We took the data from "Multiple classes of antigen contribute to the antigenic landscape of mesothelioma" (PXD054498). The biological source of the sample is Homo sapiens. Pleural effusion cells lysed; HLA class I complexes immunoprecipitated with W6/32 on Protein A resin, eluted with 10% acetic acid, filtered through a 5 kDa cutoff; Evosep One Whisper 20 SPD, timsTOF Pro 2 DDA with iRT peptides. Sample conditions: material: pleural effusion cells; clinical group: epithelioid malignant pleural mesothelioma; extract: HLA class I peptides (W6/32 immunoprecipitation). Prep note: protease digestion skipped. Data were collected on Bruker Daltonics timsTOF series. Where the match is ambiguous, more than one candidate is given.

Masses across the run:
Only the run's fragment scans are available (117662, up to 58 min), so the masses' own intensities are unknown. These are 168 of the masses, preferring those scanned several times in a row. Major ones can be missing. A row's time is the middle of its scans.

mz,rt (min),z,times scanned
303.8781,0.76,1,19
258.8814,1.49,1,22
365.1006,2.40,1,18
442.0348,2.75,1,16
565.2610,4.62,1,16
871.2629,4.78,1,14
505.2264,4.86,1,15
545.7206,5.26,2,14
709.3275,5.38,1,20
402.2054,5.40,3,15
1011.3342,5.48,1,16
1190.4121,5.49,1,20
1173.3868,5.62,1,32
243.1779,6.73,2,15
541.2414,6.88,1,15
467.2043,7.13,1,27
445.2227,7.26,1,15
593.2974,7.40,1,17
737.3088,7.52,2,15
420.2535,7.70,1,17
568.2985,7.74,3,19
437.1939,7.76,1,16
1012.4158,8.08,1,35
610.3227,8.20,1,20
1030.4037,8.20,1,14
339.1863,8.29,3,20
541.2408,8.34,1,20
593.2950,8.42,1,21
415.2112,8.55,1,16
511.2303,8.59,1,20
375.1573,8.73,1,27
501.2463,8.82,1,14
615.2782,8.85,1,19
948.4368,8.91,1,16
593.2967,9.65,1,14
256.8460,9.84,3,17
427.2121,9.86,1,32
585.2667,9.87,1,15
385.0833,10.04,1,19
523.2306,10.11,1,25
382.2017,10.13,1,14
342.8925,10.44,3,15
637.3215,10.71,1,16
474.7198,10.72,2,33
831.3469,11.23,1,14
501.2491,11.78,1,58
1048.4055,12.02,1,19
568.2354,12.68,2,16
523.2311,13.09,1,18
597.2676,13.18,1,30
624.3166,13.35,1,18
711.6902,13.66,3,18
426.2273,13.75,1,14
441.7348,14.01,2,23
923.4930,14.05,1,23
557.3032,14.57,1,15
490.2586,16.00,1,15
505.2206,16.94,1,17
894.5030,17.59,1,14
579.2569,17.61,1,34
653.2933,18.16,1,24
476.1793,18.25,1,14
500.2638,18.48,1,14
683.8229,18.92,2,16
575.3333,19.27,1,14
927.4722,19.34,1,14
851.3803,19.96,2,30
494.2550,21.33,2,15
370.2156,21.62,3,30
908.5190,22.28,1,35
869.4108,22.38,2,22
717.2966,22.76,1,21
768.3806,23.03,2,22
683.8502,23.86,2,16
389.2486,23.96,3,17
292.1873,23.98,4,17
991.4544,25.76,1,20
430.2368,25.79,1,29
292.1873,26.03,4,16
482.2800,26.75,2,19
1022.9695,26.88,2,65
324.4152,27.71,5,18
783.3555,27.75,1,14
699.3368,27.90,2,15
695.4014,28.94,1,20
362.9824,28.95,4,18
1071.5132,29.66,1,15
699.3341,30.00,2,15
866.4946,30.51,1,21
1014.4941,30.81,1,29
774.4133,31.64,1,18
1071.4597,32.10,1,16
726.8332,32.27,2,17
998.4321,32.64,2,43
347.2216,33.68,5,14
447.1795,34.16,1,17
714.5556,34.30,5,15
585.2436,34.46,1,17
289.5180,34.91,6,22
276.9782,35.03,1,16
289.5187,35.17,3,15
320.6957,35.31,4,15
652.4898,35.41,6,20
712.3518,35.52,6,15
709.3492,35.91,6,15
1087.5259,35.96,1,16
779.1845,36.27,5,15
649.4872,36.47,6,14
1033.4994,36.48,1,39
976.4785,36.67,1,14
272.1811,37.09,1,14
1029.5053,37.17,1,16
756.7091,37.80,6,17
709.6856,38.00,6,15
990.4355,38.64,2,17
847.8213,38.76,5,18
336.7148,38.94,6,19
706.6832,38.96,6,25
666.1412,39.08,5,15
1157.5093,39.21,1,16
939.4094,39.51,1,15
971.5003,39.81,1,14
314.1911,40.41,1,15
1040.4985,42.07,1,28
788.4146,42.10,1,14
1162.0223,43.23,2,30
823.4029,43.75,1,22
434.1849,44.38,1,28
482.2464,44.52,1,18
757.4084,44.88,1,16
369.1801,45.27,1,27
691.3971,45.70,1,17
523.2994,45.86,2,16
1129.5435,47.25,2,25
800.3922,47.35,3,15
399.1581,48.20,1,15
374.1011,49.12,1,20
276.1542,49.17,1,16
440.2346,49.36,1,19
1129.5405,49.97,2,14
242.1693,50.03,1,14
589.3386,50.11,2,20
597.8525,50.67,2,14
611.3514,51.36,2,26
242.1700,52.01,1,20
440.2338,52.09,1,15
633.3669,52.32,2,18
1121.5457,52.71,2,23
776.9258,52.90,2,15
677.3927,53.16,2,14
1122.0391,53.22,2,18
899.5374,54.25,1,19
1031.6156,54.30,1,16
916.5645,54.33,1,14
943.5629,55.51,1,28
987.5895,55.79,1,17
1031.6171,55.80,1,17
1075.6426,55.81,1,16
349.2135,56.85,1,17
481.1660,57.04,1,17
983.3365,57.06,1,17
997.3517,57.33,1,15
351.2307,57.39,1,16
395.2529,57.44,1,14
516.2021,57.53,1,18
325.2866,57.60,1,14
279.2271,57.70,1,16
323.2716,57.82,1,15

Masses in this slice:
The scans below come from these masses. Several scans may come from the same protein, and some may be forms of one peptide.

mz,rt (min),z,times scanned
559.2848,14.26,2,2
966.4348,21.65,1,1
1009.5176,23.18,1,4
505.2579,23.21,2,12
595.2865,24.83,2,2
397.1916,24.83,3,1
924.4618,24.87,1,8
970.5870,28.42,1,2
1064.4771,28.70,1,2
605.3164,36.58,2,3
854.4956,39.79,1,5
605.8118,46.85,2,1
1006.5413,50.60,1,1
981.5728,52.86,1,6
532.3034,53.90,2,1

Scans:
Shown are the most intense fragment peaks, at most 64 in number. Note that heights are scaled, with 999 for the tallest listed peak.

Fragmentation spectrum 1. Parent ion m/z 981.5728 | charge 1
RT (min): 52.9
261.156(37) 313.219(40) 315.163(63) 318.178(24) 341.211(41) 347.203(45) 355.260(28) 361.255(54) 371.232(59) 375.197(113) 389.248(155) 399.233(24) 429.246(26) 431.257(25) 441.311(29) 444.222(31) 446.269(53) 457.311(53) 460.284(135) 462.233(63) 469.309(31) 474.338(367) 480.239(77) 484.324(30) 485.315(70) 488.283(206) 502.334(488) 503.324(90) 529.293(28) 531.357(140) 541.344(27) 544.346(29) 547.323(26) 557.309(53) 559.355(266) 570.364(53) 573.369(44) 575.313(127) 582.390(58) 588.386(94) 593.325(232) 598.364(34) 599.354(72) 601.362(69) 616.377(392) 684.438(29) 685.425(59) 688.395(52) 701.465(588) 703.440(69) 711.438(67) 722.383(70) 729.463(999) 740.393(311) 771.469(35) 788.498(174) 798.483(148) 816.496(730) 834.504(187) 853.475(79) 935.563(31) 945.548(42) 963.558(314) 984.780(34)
Best match: KLFIGGLSF - 99%
Matched peaks: 729.46: b7, 816.50: b8, 701.47: a7, 502.33: b4, 616.38: b6, 474.34: a4, 963.56: prec-H2O, 740.39: y7, 559.36: b5, 593.33: y6, 788.50: a8, 389.25: b3, 798.48: b8-H2O, 531.36: a5, 575.31: y6-H2O, 375.20: internal-FIGG, 588.39: a6, 853.48: y8, 480.24: y5, 599.35: b6-NH3, 722.38: y7-H2O, 315.16: internal-GGLS, 462.23: y5-H2O, 361.26: a3, 341.21: internal-IGGL, 261.16: internal-LF, 598.36: b6-H2O, 484.32: b4-H2O, 541.34: b5-H2O, 431.26: internal-LFIG, 318.18: internal-FIG

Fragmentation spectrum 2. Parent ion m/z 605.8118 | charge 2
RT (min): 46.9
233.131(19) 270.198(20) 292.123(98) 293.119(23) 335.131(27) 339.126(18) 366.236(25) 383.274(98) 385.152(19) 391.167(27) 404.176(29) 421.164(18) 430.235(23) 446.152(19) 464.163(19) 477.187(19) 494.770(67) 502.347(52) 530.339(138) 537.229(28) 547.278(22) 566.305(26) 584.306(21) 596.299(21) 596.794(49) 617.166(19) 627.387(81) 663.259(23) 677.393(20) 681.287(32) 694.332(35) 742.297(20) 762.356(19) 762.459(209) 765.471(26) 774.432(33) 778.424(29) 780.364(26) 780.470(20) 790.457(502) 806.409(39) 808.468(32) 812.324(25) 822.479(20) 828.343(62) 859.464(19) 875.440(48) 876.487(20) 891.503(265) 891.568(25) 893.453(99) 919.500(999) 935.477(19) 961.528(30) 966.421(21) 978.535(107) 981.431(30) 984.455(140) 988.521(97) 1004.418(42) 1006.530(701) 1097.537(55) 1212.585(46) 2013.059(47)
Best match: ILRFPYESW - 99%
Matched peaks: 919.50: b7, 1006.53: b8, 790.46: b6, 891.50: a7, 762.46: a6, 984.46: y7, 530.34: b4, 978.54: a8, 383.27: b3, 292.12: y2, 988.52: b8-H2O, 627.39: b5, 494.77: b8-H2O^2+, 828.34: y6, 1097.54: y8, 502.35: a4, 596.79: prec-H2O^2+, 681.29: y5, 537.23: internal-FPYE, 663.26: y5-H2O, 966.42: y7-H2O, 421.16: y3

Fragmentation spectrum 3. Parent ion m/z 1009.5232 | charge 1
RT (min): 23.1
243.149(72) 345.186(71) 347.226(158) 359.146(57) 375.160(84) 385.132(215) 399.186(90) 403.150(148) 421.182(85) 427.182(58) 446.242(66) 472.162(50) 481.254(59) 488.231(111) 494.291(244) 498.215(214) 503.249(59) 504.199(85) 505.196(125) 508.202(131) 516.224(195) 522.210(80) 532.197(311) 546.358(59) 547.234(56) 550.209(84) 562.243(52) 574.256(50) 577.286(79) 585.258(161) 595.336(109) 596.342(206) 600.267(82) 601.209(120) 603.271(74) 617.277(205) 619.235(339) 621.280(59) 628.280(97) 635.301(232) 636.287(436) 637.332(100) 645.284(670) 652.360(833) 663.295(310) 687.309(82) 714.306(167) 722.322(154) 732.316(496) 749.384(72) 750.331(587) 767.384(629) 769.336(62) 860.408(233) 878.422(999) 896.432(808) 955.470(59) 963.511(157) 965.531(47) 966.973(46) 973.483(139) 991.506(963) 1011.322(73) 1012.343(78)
Best match: IEDGTFSKL - 99%
Matched peaks: 878.42: b8, 991.51: prec-H2O, 652.36: y6, 896.43: y8, 645.28: b6-H2O, 767.38: y7, 750.33: b7, 732.32: b7-H2O, 663.30: b6, 494.29: y4, 860.41: b8-H2O, 635.30: a6, 498.22: b5-H2O, 516.22: b5, 347.23: y3, 722.32: a7, 488.23: a5, 595.34: y5, 749.38: y7-H2O

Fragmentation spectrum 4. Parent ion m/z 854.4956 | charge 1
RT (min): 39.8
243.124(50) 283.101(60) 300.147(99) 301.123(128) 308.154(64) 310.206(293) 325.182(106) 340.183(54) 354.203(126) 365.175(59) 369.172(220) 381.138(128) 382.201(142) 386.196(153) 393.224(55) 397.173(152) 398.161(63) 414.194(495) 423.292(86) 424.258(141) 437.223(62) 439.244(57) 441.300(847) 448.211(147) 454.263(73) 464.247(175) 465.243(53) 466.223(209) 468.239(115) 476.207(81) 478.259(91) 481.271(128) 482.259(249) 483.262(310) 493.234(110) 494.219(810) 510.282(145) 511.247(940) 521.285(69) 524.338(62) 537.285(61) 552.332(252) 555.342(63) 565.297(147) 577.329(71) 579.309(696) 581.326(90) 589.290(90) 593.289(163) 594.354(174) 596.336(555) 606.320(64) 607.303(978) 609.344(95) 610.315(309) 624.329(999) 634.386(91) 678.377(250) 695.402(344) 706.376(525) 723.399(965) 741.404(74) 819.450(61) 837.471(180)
Best match: LEGNPIVL - 98%
Matched peaks: 624.33: b6, 607.30: b6-NH3, 723.40: b7, 511.25: b5, 441.30: y4, 494.22: b5-NH3, 596.34: a6, 706.38: b7-NH3, 414.19: b4, 695.40: a7, 310.21: internal-PIV, 837.47: prec-NH3, 386.20: a4, 397.17: b4-NH3, 382.20: internal-GNPI, 493.23: b5-H2O, 325.18: internal-NPI, 300.15: b3, 423.29: y4-H2O, 741.40: y7, 606.32: b6-H2O, 398.16: internal-EGNP, 555.34: y5

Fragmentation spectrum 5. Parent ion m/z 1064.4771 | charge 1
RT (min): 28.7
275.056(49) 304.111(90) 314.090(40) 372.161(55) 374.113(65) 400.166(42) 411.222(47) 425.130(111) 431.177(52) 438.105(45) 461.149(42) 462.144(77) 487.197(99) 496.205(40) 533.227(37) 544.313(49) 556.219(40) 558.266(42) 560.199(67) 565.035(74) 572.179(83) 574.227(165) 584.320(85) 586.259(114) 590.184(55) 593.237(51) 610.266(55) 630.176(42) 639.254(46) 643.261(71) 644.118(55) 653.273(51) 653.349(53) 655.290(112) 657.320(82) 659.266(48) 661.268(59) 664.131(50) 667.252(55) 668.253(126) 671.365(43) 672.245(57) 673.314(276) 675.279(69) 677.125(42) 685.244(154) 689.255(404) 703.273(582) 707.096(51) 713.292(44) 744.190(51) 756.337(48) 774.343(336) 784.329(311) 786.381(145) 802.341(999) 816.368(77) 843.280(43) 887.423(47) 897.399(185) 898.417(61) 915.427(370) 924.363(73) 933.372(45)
Best match: IEEDSEVLM - 99%
Matched peaks: 802.34: b7, 703.27: b6, 915.43: b8, 774.34: a7, 784.33: b7-H2O, 897.40: b8-H2O, 574.23: b5, 487.20: b4, 675.28: a6, 374.11: internal-EED, 898.42: b8-H2O M+1, 431.18: internal-DSEV, 887.42: a8, 933.37: y8-H2O, 461.15: internal-EEDS, 556.22: b5-H2O

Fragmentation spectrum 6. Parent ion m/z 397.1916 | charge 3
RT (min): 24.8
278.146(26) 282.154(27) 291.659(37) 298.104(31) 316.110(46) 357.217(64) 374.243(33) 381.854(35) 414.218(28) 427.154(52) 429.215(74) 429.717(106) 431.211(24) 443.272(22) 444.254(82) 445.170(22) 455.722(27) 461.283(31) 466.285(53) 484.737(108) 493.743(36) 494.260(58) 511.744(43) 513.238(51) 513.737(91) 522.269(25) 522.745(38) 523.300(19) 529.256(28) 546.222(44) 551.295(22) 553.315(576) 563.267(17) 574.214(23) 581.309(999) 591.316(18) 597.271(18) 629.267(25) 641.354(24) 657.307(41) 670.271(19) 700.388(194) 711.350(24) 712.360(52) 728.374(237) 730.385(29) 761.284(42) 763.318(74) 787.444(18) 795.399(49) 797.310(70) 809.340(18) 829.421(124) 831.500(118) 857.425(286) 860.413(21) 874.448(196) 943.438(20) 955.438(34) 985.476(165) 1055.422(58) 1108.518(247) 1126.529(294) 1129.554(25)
Best match: SLRSHFEQW - 98%
Matched peaks: 581.31: b5, 553.32: a5, 857.43: b7, 728.37: b6, 700.39: a6, 985.48: b8, 829.42: a7, 484.74: b8-NH3^2+, 444.25: b4, 429.22: b7^2+, 357.22: b3, 282.15: b5-H2O^2+, 711.35: b6-NH3, 445.17: y3-NH3

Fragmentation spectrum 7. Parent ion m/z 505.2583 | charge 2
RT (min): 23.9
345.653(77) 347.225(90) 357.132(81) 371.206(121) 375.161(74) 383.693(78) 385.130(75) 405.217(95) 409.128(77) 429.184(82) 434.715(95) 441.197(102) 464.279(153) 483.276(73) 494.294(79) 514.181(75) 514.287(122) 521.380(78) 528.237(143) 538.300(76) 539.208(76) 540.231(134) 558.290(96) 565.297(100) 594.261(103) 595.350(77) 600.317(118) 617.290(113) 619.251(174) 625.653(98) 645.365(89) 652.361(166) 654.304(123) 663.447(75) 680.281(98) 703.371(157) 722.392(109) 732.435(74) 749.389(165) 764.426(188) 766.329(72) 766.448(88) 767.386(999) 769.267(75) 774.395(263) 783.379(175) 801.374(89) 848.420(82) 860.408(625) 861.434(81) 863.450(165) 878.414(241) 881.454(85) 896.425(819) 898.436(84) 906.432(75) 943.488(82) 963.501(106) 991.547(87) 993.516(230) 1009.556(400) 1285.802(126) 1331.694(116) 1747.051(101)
Same neutral mass as scan 3, in a different charge state. Recurring here: scan 3's b8, y3, y4, y5, y6, y7 and y8.
Best match: IEDGTFSKL - 99%
Matched peaks: 767.39: y7, 896.43: y8, 860.41: b8-H2O, 878.41: b8, 652.36: y6, 347.23: y3, 494.29: y4, 595.35: y5

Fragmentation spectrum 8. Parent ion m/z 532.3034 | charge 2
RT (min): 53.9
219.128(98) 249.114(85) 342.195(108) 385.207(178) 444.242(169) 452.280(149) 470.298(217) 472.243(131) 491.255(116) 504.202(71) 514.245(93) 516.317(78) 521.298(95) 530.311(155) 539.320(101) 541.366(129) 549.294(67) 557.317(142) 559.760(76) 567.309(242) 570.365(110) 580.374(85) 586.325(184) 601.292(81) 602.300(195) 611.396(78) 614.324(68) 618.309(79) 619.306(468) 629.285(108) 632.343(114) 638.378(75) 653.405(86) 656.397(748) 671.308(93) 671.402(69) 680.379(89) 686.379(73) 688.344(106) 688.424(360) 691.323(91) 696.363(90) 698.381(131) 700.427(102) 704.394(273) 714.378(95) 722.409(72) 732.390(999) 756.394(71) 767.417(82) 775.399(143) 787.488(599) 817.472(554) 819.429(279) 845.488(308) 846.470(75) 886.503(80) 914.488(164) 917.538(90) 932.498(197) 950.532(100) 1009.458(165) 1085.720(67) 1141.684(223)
Best match: FEVKDLLSL - 99%
Matched peaks: 732.39: b6, 787.49: y7, 817.47: a7, 619.31: b5, 688.42: y6, 845.49: b7, 704.39: a6, 470.30: internal-KDLL, 932.50: b8, 914.49: b8-H2O, 472.24: internal-EVKD, 342.20: internal-DLL, 219.13: y2, 714.38: b6-H2O, 601.29: b5-H2O, 671.40: y6-NH3

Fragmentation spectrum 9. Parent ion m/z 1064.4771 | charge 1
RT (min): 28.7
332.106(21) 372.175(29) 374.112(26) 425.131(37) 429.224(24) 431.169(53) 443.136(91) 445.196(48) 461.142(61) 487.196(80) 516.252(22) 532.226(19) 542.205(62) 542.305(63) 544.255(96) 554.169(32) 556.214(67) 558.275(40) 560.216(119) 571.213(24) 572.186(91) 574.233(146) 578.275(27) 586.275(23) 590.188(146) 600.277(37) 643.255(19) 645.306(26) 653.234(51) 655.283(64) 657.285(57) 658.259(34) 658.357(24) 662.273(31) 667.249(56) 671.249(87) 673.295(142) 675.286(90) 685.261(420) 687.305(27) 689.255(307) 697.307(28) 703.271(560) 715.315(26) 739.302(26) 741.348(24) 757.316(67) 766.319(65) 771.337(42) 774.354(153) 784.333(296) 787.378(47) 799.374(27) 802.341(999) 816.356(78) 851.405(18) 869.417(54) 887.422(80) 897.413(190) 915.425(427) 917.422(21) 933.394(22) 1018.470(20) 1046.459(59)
The same precursor as scan 5 and at about the same time. Recurring here: scan 5's b4, b5, b6, b7 and b8.
Best match: IEEDSEVLM - 99%
Matched peaks: 802.34: b7, 703.27: b6, 915.43: b8, 685.26: b6-H2O, 784.33: b7-H2O, 897.41: b8-H2O, 774.35: a7, 574.23: b5, 675.29: y6-H2O, 887.42: a8, 487.20: b4, 556.21: b5-H2O, 461.14: internal-EEDS, 1046.46: prec-H2O, 431.17: internal-DSEV, 372.18: b3, 578.28: y5, 374.11: internal-EED, 933.39: y8-H2O, 332.11: internal-EDS

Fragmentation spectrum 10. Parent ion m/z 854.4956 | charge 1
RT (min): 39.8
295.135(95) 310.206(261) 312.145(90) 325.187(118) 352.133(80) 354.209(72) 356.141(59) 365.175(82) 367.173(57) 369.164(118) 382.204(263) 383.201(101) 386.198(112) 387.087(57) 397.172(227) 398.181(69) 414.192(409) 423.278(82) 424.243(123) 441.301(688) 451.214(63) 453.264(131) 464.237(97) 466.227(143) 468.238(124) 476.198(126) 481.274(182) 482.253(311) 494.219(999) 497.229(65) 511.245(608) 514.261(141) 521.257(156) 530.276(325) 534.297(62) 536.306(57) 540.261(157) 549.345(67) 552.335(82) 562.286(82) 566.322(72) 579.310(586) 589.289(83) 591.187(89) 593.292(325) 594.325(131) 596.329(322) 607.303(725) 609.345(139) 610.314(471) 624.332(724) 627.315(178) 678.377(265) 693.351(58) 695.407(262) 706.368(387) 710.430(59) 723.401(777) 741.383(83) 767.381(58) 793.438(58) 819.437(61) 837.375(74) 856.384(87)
The same precursor as scan 4 and at about the same time. The peaks in common include that scan's b4, b5, b6, b7 and y4.
Best match: LEGNPIVL - 75% / LGDQPLVL - 15%
More than one sequence is compatible with the scan.
Matched peaks (best match): 494.22: b5-NH3, 723.40: b7, 607.30: b6-NH3, 624.33: b6, 441.30: y4, 511.25: b5, 414.19: b4, 706.37: b7-NH3, 596.33: a6, 382.20: internal-GNPI, 695.41: a7, 310.21: internal-PIV, 397.17: b4-NH3, 325.19: internal-NPI, 386.20: a4, 383.20: internal-GNPI M+1, 398.18: b4-NH3 M+1

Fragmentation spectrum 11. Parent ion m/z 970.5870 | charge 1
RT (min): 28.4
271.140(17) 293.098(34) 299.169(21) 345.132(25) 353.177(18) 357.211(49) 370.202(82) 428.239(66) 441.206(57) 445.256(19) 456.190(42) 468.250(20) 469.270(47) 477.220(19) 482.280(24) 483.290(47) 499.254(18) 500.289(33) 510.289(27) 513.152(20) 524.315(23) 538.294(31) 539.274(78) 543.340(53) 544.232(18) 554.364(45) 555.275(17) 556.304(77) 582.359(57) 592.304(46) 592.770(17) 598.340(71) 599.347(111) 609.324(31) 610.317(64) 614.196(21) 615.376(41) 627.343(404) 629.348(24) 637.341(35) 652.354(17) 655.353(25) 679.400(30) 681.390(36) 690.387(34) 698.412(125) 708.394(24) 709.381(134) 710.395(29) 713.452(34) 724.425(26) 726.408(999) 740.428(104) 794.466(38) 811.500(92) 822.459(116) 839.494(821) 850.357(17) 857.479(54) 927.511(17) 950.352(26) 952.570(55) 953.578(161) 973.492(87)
Best match: KEVAQAVLL - 99%
Matched peaks: 726.41: b7, 839.49: b8, 627.34: b6, 709.38: b7-NH3, 698.41: a7, 822.46: b8-NH3, 599.35: a6, 811.50: a8, 370.20: internal-VAQA, 539.27: b5-NH3, 556.30: b5, 610.32: b6-NH3, 952.57: prec-H2O, 543.34: y5, 357.21: b3, 713.45: y7, 609.32: b6-H2O, 538.29: b5-H2O, 710.40: b7-NH3 M+1, 708.39: b7-H2O, 299.17: internal-VAQ, 271.14: internal-AQA

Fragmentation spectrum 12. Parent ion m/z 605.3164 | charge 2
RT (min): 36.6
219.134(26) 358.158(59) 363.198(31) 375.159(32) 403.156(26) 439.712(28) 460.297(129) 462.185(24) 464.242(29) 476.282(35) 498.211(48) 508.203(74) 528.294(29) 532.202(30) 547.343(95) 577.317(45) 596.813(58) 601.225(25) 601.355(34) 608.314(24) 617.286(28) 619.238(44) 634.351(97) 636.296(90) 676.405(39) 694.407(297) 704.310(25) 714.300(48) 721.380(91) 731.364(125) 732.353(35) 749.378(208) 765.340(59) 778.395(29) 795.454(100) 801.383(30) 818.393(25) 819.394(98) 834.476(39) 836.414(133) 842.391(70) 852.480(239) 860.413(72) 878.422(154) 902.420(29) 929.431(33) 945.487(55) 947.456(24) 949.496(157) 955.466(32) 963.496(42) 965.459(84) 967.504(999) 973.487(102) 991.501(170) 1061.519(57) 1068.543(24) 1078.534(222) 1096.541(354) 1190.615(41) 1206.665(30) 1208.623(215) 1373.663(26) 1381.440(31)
Relative to scan 3, the neutral mass is about 200.10 Da heavier. Recurring here: that scan's b8. Shifted by that mass: that scan's y4 to 694.41 (y6 here), y5 to 795.45 (y7 here), y6 to 852.48 (y8 here), y7 to 967.50 (y9 here), y8 to 1096.54 (y10 here).
Best match: IEDGTFSKLSL - 99%
Matched peaks: 967.50: y9, 1096.54: y10, 694.41: y6, 852.48: y8, 1078.53: b10, 991.50: b9, 949.50: y9-H2O, 878.42: b8, 973.49: b9-H2O, 795.45: y7, 547.34: y5, 860.41: b8-H2O, 358.16: b3, 1061.52: b10-NH3, 498.21: b5-H2O, 963.50: a9, 834.48: y8-H2O, 676.41: y6-H2O, 476.28: internal-FSKL, 363.20: internal-FSK, 464.24: internal-TFSK, 439.71: b8^2+, 219.13: y2

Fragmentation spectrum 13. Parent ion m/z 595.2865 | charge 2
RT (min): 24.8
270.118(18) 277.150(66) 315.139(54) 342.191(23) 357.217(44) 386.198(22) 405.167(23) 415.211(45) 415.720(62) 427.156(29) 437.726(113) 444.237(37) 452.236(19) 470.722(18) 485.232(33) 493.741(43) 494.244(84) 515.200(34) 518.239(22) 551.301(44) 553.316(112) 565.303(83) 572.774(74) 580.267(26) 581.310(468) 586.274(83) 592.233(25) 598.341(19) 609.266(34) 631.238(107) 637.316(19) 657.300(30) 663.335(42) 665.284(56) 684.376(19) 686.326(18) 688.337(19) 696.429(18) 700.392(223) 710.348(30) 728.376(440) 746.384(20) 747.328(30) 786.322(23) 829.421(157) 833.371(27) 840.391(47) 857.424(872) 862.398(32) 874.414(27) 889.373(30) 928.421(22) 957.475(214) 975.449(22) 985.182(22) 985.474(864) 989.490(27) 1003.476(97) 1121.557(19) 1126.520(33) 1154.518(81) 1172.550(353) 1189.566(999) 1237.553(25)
The same neutral mass as scan 6, at another charge and at about the same time. The peaks in common include scan 6's b3, b5, b6, b7 and b8.
Best match: SLRSHFEQW - 99%
Matched peaks: 1189.57: prec, 857.42: b7, 985.47: b8, 581.31: b5, 728.38: b6, 700.39: a6, 957.48: a8, 829.42: a7, 553.32: a5, 586.27: prec-H2O^2+, 315.14: y2-H2O, 840.39: b7-NH3, 357.22: b3, 609.27: y4, 710.35: b6-H2O, 833.37: y6, 592.23: y4-NH3

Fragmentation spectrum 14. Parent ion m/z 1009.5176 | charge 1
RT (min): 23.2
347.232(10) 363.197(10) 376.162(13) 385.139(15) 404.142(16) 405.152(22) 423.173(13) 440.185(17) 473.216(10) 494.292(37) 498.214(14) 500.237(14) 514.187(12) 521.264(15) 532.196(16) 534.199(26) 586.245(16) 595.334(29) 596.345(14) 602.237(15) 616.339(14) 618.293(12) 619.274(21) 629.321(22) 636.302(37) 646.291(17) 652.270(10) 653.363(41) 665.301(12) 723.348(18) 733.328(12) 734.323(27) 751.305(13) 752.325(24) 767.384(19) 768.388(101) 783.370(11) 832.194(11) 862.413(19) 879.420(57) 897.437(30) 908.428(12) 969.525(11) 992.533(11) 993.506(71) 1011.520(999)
Same precursor as scan 3 and at about the same time. The peaks in common include that scan's y3, y4, y5 and y7.
Best match: IEDGTFSKL - 90%
Matched peaks: 879.42: y8-NH3, 494.29: y4, 595.33: y5, 767.38: y7, 498.21: b5-H2O, 596.35: y5 M+1, 992.53: prec-NH3, 347.23: y3

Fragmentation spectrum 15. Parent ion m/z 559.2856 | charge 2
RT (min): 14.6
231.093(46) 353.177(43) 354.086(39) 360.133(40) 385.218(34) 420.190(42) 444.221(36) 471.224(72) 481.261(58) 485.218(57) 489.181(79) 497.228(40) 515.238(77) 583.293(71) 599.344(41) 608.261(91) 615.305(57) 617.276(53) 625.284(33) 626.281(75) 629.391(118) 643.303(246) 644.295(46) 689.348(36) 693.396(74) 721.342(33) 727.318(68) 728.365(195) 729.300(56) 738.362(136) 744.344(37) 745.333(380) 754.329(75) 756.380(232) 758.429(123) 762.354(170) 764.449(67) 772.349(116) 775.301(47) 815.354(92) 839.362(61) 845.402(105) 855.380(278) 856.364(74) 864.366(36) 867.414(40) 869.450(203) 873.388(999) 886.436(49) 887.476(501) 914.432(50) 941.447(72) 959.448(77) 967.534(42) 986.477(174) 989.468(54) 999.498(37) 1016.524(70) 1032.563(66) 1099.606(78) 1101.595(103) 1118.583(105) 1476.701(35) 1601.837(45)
Best match: TEEEKQQIL - 99%
Matched peaks: 873.39: b7, 887.48: y7, 745.33: b6, 855.38: b7-H2O, 869.45: y7-H2O, 986.48: b8, 758.43: y6, 629.39: y5, 845.40: a7, 489.18: b4, 515.24: internal-EEKQ, 856.36: b7-NH3, 1016.52: y8, 727.32: b6-H2O, 485.22: b8-NH3^2+, 617.28: b5, 231.09: b2, 360.13: b3, 999.50: y8-NH3, 385.22: internal-KQQ

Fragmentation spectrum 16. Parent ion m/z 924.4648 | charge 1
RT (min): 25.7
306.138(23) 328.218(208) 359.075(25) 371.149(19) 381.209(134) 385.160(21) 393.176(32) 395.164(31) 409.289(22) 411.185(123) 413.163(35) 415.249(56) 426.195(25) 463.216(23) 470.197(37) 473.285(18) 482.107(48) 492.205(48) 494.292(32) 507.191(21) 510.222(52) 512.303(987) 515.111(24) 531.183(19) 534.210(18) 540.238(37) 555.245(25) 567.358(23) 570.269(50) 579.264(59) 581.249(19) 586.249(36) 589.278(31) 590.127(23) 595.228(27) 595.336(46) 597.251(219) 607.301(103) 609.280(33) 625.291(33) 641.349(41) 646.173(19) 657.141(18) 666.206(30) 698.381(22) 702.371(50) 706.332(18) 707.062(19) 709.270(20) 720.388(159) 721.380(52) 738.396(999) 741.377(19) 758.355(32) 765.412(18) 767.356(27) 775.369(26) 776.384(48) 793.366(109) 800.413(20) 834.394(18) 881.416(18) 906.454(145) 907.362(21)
Best match: GEPEPSPVL - 99%
Matched peaks: 738.40: y7, 512.30: y5, 597.25: b6, 328.22: y3, 720.39: y7-H2O, 906.45: prec-H2O, 381.21: internal-PSPV, 411.19: internal-PEPS, 793.37: b8, 607.30: internal-PEPSPV, 415.25: y4, 721.38: y7-H2O M+1, 510.22: b5, 492.21: b5-H2O, 641.35: y6, 413.16: b4, 494.29: y5-H2O, 395.16: b4-H2O, 775.37: b8-H2O

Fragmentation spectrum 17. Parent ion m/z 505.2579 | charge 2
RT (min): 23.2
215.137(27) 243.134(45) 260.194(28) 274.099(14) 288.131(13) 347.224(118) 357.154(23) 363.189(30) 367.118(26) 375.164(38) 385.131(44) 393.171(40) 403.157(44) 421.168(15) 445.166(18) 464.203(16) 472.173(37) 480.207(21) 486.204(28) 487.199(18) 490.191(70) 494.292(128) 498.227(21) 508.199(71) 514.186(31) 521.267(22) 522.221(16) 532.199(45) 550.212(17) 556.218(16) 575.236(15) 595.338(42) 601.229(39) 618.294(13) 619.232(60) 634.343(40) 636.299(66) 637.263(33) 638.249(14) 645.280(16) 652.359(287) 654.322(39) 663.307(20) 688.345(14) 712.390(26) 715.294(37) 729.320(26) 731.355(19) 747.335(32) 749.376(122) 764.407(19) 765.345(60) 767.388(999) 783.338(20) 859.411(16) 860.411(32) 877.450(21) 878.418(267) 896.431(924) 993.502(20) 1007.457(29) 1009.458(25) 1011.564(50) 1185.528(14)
Same precursor as scan 7. Shared peaks include scan 7's b8, y3, y4, y5, y6, y7 and y8.
Best match: IEDGTFSKL - 99%
Matched peaks: 767.39: y7, 896.43: y8, 652.36: y6, 878.42: b8, 494.29: y4, 749.38: y7-H2O, 347.22: y3, 243.13: b2, 595.34: y5, 634.34: y6-H2O, 393.17: internal-GTFS, 860.41: b8-H2O, 260.19: y2, 215.14: a2, 645.28: b6-H2O, 421.17: internal-DGTF, 274.10: internal-DGT

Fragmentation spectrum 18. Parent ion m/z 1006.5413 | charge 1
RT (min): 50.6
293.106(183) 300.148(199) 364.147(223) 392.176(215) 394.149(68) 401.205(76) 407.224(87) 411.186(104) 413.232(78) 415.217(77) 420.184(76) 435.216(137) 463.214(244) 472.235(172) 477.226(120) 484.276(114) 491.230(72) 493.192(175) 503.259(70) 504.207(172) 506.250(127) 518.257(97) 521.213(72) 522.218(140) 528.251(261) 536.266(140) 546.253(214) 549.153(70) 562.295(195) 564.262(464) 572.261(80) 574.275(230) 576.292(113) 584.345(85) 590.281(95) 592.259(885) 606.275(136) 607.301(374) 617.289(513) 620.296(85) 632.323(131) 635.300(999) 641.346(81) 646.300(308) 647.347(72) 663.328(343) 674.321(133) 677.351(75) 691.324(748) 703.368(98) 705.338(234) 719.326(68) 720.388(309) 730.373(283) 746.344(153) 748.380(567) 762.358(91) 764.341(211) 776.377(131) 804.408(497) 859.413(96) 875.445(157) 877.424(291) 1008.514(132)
Best match: YEVAEVIAL - 95%
Matched peaks: 592.26: b5, 691.32: b6, 804.41: b7, 564.26: a5, 663.33: a6, 463.21: b4, 392.18: b3, 300.15: internal-EVA, 293.11: b2, 875.45: b8, 435.22: a4, 413.23: internal-AEVI

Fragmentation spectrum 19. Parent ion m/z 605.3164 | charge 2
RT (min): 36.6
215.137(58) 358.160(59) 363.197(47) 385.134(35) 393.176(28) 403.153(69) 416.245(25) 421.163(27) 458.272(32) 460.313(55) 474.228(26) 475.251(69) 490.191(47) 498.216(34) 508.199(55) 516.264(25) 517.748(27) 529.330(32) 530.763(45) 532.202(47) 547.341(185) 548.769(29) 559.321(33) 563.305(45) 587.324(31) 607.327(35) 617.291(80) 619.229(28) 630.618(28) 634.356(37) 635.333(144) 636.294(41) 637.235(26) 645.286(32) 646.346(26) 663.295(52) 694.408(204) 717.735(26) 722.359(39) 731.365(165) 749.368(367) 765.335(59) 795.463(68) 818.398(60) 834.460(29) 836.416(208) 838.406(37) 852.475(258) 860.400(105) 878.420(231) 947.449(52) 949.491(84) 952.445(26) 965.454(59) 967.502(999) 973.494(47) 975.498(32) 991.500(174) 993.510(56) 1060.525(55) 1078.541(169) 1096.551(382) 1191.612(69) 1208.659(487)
Same precursor as scan 12 and at about the same time. Shared peaks include scan 12's b9, b10, y5, y6, y7, y8, y9 and y10.
Best match: IEDGTFSKLSL - 99%
Matched peaks: 967.50: y9, 1096.55: y10, 852.48: y8, 878.42: b8, 694.41: y6, 547.34: y5, 991.50: b9, 1078.54: b10, 860.40: b8-H2O, 949.49: y9-H2O, 475.25: y9-H2O^2+, 795.46: y7, 358.16: b3, 215.14: a2, 1060.53: b10-H2O, 460.31: y4, 663.30: b6, 363.20: internal-FSK, 973.49: b9-H2O, 530.76: b10-H2O^2+, 498.22: b5-H2O, 645.29: b6-H2O, 529.33: y5-H2O, 834.46: y8-H2O, 548.77: y10^2+, 393.18: internal-GTFS, 421.16: internal-DGTF, 416.25: internal-SKLS

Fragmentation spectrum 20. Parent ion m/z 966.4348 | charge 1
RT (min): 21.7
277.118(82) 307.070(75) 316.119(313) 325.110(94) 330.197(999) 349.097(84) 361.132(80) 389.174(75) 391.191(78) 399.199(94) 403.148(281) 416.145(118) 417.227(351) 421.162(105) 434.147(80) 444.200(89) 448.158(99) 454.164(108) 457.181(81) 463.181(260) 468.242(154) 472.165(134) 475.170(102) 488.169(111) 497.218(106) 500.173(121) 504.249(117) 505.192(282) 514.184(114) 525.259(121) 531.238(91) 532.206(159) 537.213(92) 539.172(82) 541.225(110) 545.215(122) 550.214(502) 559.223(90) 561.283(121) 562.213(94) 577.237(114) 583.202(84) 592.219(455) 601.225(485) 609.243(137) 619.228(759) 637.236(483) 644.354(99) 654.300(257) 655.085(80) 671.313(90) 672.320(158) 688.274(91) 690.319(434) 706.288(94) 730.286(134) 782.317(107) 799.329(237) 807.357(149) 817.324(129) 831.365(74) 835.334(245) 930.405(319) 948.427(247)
Best match: FEEGSSPTL - 99%
Matched peaks: 330.20: y3, 619.23: b6-H2O, 550.21: b5, 637.24: b6, 690.32: y7, 417.23: y4, 463.18: b4, 948.43: prec-H2O, 835.33: b8, 532.21: b5-H2O, 672.32: y7-H2O, 609.24: a6, 817.32: b8-H2O, 561.28: y6, 504.25: y5, 277.12: b2, 361.13: internal-EGSS

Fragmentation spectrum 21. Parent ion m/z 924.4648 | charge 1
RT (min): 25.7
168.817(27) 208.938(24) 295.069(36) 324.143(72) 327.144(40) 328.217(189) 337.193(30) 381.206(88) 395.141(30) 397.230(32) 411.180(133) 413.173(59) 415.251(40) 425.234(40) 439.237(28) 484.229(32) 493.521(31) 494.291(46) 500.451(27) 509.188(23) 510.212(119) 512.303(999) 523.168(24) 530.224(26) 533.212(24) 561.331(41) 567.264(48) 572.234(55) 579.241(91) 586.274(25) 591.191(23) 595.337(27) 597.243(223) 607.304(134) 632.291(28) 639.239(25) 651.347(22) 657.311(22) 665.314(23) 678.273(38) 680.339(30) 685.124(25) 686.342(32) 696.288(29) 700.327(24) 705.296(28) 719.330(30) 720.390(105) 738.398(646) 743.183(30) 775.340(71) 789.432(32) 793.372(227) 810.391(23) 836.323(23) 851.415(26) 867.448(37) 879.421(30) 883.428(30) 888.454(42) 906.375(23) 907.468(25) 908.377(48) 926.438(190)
The same precursor as scan 16 and at about the same time. Shared peaks include that scan's b4, b5, b6, b8, y3, y4, y5 and y7.
Best match: GEPEPSPVL - 99%
Matched peaks: 512.30: y5, 738.40: y7, 793.37: b8, 597.24: b6, 328.22: y3, 607.30: internal-PEPSPV, 411.18: internal-PEPS, 510.21: b5, 720.39: y7-H2O, 579.24: b6-H2O, 381.21: internal-PSPV, 775.34: b8-H2O, 413.17: b4, 494.29: y5-H2O, 415.25: y4, 867.45: y8, 397.23: y4-H2O, 395.14: b4-H2O

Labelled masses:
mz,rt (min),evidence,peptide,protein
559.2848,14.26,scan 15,TEEEKQQIL,DYNC1I1 (or a close relative)
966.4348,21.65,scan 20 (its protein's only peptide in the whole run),FEEGSSPTL,ZBTB21 (rests on one peptide)
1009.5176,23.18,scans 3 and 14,IEDGTFSKL,OGN
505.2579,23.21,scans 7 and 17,IEDGTFSKL,OGN
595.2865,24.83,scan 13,SLRSHFEQW,HNRNPA1 (or a close relative)
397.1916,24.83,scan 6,SLRSHFEQW,HNRNPA1 (or a close relative)
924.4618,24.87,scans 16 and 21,GEPEPSPVL,ZZZ3
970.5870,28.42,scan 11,KEVAQAVLL,SPTLC1
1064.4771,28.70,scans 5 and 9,IEEDSEVLM,CUTA
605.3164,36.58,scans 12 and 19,IEDGTFSKLSL,OGN
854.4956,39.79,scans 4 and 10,LEGNPIVL,OGN
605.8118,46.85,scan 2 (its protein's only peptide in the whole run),ILRFPYESW,MAP2K3 (rests on one peptide)
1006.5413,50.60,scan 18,YEVAEVIAL,CUTA
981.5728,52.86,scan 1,KLFIGGLSF,HNRNPA1 (or a close relative)
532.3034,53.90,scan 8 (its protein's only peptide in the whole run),FEVKDLLSL,CCNG1 (rests on one peptide)

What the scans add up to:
- Scans 1, 6 and 13: 2 peptides of Heterogeneous nuclear ribonucleoprotein A1 (HNRNPA1, P09651). These scans cover residues 15-23 and 29-37 of its 372 residues. Each could also come from a close relative.
- Scans 3, 4, 7, 12, 14, 17 and 19: 3 peptides of Mimecan (OGN, P20774). These scans cover residues 158-168 and 272-279 of its 298 residues. Scan 10 may belong here too.
- Scans 5, 9 and 18: 2 peptides of Protein CutA (CUTA, O60888). These scans cover residues 113-121 and 143-151 of its 179 residues.